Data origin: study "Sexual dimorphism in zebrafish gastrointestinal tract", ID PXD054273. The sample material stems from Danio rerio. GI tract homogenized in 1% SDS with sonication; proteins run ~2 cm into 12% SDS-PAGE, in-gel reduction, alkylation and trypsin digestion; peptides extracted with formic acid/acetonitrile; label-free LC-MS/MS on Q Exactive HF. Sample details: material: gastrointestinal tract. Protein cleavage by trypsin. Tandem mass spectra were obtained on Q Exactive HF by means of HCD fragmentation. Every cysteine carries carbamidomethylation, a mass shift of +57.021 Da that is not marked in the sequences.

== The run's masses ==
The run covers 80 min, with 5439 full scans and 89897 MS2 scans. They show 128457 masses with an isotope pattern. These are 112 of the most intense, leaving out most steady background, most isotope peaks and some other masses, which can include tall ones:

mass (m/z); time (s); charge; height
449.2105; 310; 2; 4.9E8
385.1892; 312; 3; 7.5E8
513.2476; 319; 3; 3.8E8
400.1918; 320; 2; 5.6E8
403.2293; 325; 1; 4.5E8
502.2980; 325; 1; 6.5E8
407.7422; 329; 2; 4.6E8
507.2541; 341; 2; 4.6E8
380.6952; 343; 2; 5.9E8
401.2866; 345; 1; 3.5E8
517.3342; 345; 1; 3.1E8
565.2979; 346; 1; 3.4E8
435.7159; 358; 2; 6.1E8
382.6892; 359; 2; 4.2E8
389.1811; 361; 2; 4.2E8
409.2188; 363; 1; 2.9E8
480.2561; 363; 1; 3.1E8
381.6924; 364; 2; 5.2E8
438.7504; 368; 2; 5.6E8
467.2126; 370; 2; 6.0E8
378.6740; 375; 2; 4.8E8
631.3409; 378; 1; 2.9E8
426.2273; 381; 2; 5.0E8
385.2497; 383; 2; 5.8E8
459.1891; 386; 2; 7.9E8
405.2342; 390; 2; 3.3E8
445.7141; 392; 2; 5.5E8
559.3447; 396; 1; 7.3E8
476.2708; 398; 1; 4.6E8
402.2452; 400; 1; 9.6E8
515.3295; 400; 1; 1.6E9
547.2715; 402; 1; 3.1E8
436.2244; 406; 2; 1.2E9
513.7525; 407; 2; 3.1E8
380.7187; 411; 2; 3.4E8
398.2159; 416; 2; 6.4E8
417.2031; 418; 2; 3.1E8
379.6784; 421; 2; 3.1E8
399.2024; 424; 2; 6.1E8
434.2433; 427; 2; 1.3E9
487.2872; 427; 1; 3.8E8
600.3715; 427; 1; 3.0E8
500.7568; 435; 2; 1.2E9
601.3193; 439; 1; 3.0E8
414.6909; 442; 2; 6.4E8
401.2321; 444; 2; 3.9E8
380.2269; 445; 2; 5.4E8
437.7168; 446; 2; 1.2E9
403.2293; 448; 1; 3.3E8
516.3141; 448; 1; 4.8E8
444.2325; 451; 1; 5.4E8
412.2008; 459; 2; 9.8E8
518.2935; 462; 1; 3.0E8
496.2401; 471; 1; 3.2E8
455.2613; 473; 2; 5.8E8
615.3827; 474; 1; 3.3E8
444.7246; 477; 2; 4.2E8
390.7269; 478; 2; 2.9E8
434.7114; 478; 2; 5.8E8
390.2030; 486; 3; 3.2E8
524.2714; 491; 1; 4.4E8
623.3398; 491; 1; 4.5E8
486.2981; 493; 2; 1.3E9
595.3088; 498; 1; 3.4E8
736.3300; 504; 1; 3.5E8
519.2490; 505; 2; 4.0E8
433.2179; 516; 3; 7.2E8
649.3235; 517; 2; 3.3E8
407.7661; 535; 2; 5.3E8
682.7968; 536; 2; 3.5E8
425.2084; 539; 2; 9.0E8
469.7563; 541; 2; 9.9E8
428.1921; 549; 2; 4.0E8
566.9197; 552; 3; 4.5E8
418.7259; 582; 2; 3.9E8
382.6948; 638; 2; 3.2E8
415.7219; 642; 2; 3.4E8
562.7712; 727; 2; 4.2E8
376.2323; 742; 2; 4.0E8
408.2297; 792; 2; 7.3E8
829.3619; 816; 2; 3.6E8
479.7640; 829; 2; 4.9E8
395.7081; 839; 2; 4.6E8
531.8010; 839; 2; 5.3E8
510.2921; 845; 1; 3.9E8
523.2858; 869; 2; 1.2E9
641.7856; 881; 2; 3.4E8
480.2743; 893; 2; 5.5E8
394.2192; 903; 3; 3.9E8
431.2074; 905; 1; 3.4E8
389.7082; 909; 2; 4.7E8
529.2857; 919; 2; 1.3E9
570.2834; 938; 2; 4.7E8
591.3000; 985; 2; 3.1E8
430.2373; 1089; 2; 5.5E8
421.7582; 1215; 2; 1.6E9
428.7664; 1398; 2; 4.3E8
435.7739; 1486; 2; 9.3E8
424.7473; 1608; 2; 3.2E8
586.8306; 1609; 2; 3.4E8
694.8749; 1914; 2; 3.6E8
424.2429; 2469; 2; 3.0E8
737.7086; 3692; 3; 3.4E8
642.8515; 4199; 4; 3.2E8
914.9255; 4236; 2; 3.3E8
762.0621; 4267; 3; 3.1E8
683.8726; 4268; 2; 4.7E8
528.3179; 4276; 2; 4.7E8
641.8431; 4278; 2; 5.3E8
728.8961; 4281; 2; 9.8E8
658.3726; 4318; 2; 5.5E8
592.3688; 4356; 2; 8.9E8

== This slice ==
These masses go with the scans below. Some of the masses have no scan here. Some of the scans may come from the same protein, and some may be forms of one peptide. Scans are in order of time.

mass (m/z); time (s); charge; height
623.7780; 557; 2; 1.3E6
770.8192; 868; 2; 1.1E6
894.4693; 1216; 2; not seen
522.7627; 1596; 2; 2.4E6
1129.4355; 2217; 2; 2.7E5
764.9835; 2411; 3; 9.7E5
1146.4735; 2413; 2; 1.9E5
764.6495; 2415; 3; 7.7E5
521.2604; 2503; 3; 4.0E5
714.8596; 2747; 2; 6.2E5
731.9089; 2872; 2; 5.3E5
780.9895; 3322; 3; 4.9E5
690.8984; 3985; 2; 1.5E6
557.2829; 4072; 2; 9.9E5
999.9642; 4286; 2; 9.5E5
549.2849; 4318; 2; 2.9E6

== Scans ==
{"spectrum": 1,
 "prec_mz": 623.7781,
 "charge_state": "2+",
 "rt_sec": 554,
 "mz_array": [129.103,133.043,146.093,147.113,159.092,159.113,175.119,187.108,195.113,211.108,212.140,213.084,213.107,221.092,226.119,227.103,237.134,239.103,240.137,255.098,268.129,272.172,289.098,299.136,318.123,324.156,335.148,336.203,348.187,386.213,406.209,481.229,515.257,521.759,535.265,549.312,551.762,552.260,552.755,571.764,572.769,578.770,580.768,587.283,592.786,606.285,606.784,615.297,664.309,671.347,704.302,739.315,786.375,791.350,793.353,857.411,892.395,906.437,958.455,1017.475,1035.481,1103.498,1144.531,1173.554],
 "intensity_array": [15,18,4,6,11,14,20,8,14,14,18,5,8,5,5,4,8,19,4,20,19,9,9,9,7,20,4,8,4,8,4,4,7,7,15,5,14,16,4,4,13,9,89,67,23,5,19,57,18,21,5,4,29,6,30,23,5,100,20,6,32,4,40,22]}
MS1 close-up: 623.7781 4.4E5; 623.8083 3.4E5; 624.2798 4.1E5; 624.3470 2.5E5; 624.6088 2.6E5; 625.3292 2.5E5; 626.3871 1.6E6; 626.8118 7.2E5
Peptide: AGCTADGVENPR - 0.90
Source protein: Integrin beta (itgb1b.1, B3DIV2)
Labelled peaks: imm(C(cam)) (133.043) | y1 (175.119) | y2 (272.172) | b3 (289.098) | y3 (386.213) | y4 (515.257) | y6 (671.347) | y7 (786.375) | y8 (857.411) | y9 (958.455)

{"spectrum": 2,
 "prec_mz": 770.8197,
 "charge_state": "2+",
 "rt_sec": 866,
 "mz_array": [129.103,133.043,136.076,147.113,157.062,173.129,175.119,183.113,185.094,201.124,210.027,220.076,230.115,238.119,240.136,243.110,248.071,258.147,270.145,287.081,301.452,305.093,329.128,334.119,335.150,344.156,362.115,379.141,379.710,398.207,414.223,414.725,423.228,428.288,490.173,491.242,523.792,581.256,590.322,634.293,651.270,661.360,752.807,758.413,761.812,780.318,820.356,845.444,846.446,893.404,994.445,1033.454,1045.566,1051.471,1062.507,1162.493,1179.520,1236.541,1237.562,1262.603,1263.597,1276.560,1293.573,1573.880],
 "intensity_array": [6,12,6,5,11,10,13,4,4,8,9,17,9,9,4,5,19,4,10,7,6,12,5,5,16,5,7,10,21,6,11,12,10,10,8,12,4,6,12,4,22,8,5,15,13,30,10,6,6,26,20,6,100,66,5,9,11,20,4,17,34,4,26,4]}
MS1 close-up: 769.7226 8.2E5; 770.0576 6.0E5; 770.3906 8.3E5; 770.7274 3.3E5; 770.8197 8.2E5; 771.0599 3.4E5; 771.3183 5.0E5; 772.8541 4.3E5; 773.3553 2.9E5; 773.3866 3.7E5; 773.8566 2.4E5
Peptide: CSGGQGTLECGVCR - 0.99
Source protein: Integrin beta (itgb1b.1, B3DIV2)
Labelled peaks: a1 (133.043) | y1 (175.119) | a2 (220.076) | internal-GGQ (243.110) | b2 (248.071) | b3-H2O (287.081) | b3 (305.093) | a4 (334.119) | y2 (335.150) | internal-GQGT (344.156) | b4 (362.115) | b5 (490.173) | y4 (491.242) | y10-H2O++ (581.256) | y5 (651.270) | p-H2O++ (761.812) | y6 (780.318) | y7 (893.404) | y8 (994.445) | y9-H2O (1033.454) | y9 (1051.471) | y10-NH3 (1162.493) | y10 (1179.520) | y11 (1236.541) | y12-NH3 (1276.560) | y12 (1293.573)

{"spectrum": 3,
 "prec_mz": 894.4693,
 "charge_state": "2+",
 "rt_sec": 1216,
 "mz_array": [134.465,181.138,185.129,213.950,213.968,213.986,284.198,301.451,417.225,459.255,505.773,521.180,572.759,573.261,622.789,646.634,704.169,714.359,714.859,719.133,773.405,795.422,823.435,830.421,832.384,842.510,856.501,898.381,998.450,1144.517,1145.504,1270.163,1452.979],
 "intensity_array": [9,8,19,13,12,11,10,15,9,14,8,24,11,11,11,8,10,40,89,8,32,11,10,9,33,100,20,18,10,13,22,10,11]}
Peptide: no peptide assigned

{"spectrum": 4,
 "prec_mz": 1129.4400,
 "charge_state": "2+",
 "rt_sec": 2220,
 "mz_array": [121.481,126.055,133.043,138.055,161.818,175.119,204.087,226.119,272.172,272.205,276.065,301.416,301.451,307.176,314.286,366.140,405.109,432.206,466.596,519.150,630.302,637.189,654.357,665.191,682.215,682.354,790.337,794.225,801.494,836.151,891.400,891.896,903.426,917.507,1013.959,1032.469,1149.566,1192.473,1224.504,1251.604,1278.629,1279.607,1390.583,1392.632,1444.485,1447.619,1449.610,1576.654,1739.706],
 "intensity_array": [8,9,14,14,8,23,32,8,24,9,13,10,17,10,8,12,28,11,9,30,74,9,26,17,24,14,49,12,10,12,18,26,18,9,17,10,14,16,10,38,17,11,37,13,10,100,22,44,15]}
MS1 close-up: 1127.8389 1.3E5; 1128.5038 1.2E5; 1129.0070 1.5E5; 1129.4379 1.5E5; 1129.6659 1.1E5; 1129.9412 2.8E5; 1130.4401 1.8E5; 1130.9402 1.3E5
Peptide: CDENYEGPTCEICPTCPR - 0.99
Source protein: Integrin beta (itgb1b.1, B3DIV2)
Labelled peaks: a1 (133.043) | y1 (175.119) | y2 (272.172) | b2 (276.065) | b3 (405.109) | y3 (432.206) | b4 (519.150) | y5 (630.302) | b5-NH3 (665.191) | b5 (682.215) | y6 (790.337) | b6-NH3 (794.225) | y7 (903.426) | y8 (1032.469) | y9 (1192.473) | y11 (1390.583) | y12 (1447.619) | y13 (1576.654) | y14 (1739.706)

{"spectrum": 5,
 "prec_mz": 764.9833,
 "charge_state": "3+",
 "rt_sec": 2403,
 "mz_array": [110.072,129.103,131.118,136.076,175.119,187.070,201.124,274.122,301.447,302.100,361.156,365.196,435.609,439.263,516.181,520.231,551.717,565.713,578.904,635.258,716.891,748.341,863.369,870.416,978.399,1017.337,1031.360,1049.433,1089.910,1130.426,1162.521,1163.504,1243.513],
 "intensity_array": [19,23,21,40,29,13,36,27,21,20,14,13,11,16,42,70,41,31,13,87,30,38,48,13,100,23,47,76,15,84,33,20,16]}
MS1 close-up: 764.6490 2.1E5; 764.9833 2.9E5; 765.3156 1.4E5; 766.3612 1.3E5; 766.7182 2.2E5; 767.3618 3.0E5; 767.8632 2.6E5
Peptide: LCECSHDEVLADDLDANCR at M+1 - 0.99
Source protein: Integrin beta (itgb1b.1, B3DIV2)
Labelled peaks: imm(H) (110.072) | y1 (175.119) | internal-AD (187.070) | b2 (274.122) | internal-ADD (302.100) | b8++ (516.181) | y4 (520.231) | b9++ (565.713) | y5 (635.258) | y6 (748.341) | y7 (863.369) | y8 (978.399) | b8 (1031.360) | y9 (1049.433) | b9 (1130.426) | y10 (1162.521) | b10 (1243.513)

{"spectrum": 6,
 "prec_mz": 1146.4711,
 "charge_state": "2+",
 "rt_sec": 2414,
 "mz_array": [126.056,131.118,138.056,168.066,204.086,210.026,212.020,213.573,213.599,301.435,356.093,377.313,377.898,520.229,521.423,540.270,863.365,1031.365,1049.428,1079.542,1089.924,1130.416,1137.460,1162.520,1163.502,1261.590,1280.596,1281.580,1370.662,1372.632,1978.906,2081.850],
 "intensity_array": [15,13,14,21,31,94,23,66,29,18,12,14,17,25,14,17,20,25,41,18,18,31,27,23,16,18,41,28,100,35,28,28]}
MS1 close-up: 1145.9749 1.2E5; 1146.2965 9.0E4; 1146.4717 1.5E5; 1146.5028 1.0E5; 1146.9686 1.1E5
Peptide: LCECSHDEVLADDLDANCR - 0.90
Source protein: Integrin beta (itgb1b.1, B3DIV2)
Labelled peaks: y4 (520.229) | y7 (863.365) | b8 (1031.365) | y9 (1049.428) | y18++ (1089.924) | b9 (1130.416) | p-H2O++ (1137.460) | y10 (1162.520) | y11 (1261.590) | y12-H2O (1372.632)

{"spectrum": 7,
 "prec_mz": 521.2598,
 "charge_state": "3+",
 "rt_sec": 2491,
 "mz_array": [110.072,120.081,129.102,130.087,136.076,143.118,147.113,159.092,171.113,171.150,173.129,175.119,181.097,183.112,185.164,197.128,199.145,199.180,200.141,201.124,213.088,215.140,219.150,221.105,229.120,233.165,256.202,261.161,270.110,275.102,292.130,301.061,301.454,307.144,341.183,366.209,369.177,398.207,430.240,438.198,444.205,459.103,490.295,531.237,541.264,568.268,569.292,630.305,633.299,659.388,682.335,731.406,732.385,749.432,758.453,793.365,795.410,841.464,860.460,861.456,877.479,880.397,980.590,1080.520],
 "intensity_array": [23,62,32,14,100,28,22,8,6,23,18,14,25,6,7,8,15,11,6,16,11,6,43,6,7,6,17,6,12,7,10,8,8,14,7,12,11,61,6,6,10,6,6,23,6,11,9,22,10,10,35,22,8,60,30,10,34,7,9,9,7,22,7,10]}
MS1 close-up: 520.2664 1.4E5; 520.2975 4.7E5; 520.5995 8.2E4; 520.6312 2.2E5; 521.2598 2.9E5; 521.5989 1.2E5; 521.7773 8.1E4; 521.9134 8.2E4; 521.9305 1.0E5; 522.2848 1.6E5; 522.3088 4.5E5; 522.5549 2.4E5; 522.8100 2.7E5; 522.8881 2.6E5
Peptide: LPDGVSISYVSHCK - 0.99
Source protein: Integrin beta (itgb1b.1, B3DIV2)
Labelled peaks: imm(H) (110.072) | y1-H2O (129.102) | y1-NH3 (130.087) | imm(Y) (136.076) | y1 (147.113) | internal-PDG (270.110) | y2 (307.144) | internal-PDGV (369.177) | y3 (444.205) | y4 (531.237) | b6 (569.292) | y5 (630.305) | y6 (793.365) | y7 (880.397) | y9 (1080.520)

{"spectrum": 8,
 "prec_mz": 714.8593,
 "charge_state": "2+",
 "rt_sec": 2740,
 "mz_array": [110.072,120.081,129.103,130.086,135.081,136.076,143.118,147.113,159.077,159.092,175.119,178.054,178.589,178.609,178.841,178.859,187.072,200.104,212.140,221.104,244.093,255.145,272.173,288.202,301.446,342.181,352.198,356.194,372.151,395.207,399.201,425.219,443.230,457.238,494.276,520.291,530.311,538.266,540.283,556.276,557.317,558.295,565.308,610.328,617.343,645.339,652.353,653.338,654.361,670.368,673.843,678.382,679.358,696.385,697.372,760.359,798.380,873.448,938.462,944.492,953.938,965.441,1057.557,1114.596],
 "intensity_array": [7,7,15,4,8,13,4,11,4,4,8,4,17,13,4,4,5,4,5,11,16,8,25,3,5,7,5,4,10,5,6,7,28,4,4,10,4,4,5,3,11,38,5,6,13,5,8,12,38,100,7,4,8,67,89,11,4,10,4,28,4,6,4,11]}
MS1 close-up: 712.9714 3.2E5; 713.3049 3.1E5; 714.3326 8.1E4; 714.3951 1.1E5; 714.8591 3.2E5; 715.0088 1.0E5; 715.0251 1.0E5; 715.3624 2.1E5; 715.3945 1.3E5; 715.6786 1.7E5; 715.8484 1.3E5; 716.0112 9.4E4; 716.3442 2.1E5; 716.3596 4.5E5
Peptide: DAQLQLDDALRGN - 0.60 or something else - 0.40
Source protein: a variant or close relative of Myosin heavy chain, fast skeletal muscle (myhb, F1QVX3), if the peptide is right
Labelled peaks: a2 (159.077) | b2 (187.072) | y5 (530.311) | b5-H2O (538.266) | b5 (556.276) | y6 (645.339) | y7 (760.359) | y8 (873.448) | y10 (1114.596)

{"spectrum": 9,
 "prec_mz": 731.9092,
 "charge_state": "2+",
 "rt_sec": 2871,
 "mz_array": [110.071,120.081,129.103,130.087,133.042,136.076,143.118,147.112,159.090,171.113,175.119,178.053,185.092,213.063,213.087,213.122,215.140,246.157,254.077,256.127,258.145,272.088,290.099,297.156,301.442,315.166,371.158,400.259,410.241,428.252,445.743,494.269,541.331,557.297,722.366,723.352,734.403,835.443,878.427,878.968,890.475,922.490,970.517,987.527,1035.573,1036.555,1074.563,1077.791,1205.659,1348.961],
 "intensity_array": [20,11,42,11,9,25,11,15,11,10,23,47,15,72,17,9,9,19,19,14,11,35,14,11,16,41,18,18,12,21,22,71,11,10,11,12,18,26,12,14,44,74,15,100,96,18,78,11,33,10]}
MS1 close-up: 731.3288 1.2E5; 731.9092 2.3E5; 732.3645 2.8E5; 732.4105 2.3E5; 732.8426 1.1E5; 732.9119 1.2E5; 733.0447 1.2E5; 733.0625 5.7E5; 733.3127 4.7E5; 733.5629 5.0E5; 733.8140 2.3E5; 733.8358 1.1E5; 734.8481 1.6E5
Peptide: SAVGILSTSSSNVIK - 0.99
Source protein: Integrin beta (itgb1b.1, B3DIV2)
Labelled peaks: y1-H2O (129.103) | y1-NH3 (130.087) | y1 (147.112) | b3 (258.145) | b4-H2O (297.156) | b4 (315.166) | b5-H2O (410.241) | b5 (428.252) | b6 (541.331) | y7 (734.403) | y8 (835.443) | y9 (922.490) | y10 (1035.573) | y12 (1205.659)

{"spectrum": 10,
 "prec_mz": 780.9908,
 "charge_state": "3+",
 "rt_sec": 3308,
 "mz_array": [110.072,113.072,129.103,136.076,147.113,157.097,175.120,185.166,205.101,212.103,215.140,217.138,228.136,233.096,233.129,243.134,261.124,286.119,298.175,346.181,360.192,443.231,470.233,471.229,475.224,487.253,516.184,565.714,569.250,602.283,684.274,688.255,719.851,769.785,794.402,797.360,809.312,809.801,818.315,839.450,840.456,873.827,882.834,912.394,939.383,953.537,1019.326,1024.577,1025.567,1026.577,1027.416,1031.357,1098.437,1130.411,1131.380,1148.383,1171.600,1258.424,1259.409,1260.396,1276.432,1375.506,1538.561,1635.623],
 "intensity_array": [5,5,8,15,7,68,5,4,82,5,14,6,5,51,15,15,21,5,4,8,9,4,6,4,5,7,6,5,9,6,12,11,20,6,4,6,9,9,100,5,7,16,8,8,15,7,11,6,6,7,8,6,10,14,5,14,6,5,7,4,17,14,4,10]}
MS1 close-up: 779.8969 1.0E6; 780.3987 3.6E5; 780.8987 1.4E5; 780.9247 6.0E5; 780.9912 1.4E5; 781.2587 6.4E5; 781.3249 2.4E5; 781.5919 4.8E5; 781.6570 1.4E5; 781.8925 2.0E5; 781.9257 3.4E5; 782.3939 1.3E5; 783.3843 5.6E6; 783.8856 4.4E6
Peptide: LCECSHDEVLADDLDAYCR - 0.85 or something else - 0.15
Source protein: a variant or close relative of Integrin beta (itgb1b.1, B3DIV2)
Labelled peaks: imm(H) (110.072) | imm(Y) (136.076) | y1 (175.120) | b8++ (516.184) | b9++ (565.714) | y4 (569.250) | y5 (684.274) | y6 (797.360) | y7 (912.394) | y8 (1027.416) | b8 (1031.357) | y9 (1098.437) | b9 (1130.411)

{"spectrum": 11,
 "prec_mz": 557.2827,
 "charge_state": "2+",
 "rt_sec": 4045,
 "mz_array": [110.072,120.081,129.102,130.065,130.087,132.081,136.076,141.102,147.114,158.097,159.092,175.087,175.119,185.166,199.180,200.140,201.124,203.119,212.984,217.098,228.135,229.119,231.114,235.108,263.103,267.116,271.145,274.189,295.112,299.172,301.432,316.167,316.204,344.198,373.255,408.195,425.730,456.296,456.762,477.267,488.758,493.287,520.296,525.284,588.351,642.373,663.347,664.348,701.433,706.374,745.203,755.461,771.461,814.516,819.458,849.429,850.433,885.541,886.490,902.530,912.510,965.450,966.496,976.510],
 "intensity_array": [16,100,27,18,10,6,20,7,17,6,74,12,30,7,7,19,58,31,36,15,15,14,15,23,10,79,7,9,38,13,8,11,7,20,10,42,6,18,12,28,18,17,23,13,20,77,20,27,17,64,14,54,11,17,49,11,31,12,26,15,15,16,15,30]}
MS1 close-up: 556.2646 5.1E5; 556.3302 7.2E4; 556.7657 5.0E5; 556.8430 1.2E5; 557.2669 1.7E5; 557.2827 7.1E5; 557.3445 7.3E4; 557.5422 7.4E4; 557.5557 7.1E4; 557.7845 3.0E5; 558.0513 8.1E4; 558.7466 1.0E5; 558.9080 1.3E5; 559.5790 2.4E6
Peptide: M[Oxidation]FLWM[Oxidation]VVR - 0.99
Source protein: Myosin heavy chain, fast skeletal muscle (myhb, F1QVX3)
Labelled peaks: imm(F) (120.081) | imm(W) (159.092) | y1 (175.119) | b2-CH4SO (231.114) | a2 (267.116) | y2 (274.189) | b2 (295.112) | b3-CH4SO (344.198) | y3 (373.255) | b3 (408.195) | y4-CH4SO (456.296) | y4 (520.296) | p-CH4SO++ (525.284) | y5-CH4SO (642.373) | y5 (706.374) | y6-CH4SO (755.461) | y6 (819.458) | y7-CH4SO (902.530)

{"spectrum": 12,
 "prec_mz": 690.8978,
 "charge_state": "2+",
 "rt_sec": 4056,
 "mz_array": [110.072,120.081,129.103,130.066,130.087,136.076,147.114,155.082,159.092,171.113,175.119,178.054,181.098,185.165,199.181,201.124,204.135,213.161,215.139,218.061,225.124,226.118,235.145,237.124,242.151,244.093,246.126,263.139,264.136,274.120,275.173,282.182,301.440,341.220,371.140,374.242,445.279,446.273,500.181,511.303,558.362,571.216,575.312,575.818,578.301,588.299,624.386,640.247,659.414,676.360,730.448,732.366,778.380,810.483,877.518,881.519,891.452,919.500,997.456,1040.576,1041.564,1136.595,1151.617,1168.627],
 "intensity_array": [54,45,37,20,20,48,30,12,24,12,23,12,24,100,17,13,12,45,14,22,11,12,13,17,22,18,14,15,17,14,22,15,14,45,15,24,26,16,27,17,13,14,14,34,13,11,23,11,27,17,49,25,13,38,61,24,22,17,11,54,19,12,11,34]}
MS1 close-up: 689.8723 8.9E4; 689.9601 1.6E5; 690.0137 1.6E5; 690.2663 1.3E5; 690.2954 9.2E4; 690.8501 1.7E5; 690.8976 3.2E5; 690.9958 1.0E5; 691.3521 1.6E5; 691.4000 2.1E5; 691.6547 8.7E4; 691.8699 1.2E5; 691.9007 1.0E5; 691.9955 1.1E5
Peptide: VIQYFATIAVAGK - 0.99
Source protein: Myosin heavy chain, fast skeletal muscle (myhb, F1QVX3)
Labelled peaks: imm(F) (120.081) | y1-H2O (129.103) | y1-NH3 (130.087) | imm(Y) (136.076) | y1 (147.114) | internal-AV (171.113) | a2 (185.165) | y2 (204.135) | b2 (213.161) | internal-TI (215.139) | internal-IQ (242.151) | y3 (275.173) | b3 (341.220) | y4 (374.242) | y5 (445.279) | y6 (558.362) | y11-H2O++ (575.818) | y7 (659.414) | y8 (730.448) | y9 (877.518) | b8-NH3 (919.500) | y10 (1040.576) | y11-NH3 (1151.617)

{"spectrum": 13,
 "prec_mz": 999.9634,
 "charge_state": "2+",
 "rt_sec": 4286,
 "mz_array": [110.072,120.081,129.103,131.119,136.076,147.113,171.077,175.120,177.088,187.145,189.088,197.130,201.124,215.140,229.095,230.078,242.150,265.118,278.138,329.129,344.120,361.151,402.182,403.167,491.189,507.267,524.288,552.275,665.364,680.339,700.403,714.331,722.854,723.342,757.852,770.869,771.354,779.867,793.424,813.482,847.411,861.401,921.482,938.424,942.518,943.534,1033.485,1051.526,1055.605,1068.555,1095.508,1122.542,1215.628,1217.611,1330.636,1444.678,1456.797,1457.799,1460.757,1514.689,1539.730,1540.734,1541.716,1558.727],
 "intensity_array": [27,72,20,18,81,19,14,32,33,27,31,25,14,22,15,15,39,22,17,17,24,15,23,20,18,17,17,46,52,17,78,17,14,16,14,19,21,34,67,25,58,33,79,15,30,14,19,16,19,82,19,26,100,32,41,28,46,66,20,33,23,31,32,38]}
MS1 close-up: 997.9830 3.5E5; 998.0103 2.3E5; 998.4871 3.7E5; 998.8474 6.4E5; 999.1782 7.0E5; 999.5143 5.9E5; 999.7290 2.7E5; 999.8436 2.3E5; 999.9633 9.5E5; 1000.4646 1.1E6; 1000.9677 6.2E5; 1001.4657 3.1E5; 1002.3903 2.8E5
Peptide: ISVDHLQQFFDNNYTSA - 0.99
Source protein: Ubiquinol-cytochrome c reductase core protein 2a (uqcrc2a, F1QJE0)
Labelled peaks: imm(H) (110.072) | imm(F) (120.081) | imm(Y) (136.076) | internal-TS-H2O (171.077) | y2 (177.088) | internal-TS (189.088) | b2 (201.124) | internal-NN (229.095) | internal-DN (230.078) | internal-LQ (242.150) | internal-YT (265.118) | y3 (278.138) | internal-DNN (344.120) | internal-FDNN (491.189) | internal-HLQQ (507.267) | a5 (524.288) | b5 (552.275) | b6 (665.364) | b12-NH3++ (714.331) | b12++ (722.854) | b13-H2O++ (770.869) | b13-NH3++ (771.354) | b13++ (779.867) | b7 (793.424) | b14++ (861.401) | b8 (921.482) | b9-NH3 (1051.526) | b9 (1068.555) | b10 (1215.628) | b11 (1330.636) | b12 (1444.678) | b13-H2O (1540.734) | b13-NH3 (1541.716) | b13 (1558.727)

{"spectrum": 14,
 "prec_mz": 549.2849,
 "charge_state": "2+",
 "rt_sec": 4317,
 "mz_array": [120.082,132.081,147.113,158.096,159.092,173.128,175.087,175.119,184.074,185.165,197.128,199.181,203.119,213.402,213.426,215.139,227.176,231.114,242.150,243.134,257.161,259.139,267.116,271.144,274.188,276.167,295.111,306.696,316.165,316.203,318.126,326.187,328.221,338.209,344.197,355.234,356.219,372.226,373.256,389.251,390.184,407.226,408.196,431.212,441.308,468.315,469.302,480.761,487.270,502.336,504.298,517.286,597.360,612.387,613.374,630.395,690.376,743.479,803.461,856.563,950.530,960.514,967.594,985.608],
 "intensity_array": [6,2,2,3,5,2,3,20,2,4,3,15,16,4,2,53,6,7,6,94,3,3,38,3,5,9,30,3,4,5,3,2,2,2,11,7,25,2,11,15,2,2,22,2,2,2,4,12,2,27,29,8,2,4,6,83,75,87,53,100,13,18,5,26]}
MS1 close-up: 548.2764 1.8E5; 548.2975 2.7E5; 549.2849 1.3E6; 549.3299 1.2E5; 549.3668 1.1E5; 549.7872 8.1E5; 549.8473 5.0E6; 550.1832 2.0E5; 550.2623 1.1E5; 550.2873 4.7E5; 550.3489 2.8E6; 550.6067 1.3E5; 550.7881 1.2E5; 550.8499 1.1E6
Compared with scan 11, this peptide measures about 16.00 Da lighter. Shared peaks include that scan's b2, b3, y1, y2 and y3. Moved by the same mass: scan 11's y4 to 504.298, y5 to 690.376, y6 to 803.461.
Peptide: M[Oxidation]FLWMVVR - 0.99
Source protein: Myosin heavy chain, fast skeletal muscle (myhb, F1QVX3)
Labelled peaks: imm(F) (120.082) | imm(W) (159.092) | y1 (175.119) | b2-CH4SO (231.114) | y2-NH3 (257.161) | a2 (267.116) | y2 (274.188) | b2 (295.111) | b3-CH4SO (344.197) | y3 (373.256) | b3-H2O (390.184) | b3 (408.196) | internal-LWM (431.212) | y4-NH3 (487.270) | y4 (504.298) | p-CH4SO++ (517.286) | y5 (690.376) | y6 (803.461) | y7 (950.530)

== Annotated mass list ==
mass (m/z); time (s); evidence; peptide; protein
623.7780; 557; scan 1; AGCTADGVENPR; itgb1b.1
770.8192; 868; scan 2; CSGGQGTLECGVCR; itgb1b.1
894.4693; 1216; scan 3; not assigned; -
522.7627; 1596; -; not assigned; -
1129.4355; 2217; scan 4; CDENYEGPTCEICPTCPR; itgb1b.1
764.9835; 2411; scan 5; LCECSHDEVLADDLDANCR at M+1; itgb1b.1
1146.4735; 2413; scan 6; LCECSHDEVLADDLDANCR; itgb1b.1
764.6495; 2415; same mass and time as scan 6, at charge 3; LCECSHDEVLADDLDANCR; itgb1b.1
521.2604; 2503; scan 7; LPDGVSISYVSHCK; itgb1b.1
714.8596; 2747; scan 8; DAQLQLDDALRGN (uncertain); a variant or close relative of myhb, if the peptide is right
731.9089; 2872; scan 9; SAVGILSTSSSNVIK; itgb1b.1
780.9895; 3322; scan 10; LCECSHDEVLADDLDAYCR; a variant or close relative of itgb1b.1
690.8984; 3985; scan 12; VIQYFATIAVAGK; myhb
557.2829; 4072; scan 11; M[Oxidation]FLWM[Oxidation]VVR; myhb
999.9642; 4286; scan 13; ISVDHLQQFFDNNYTSA; uqcrc2a
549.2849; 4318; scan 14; M[Oxidation]FLWMVVR; myhb

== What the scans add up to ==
- Scans 1, 2, 4, 5, 6, 7, 9 and 10: 7 peptides of Integrin beta (itgb1b.1, B3DIV2) or of its close relatives.
- Scans 11, 12 and 14: 2 peptides of Myosin heavy chain, fast skeletal muscle (myhb, F1QVX3). These scans cover residues 192-204 and 437-444 of its 1937 residues. Scan 8 may belong here too.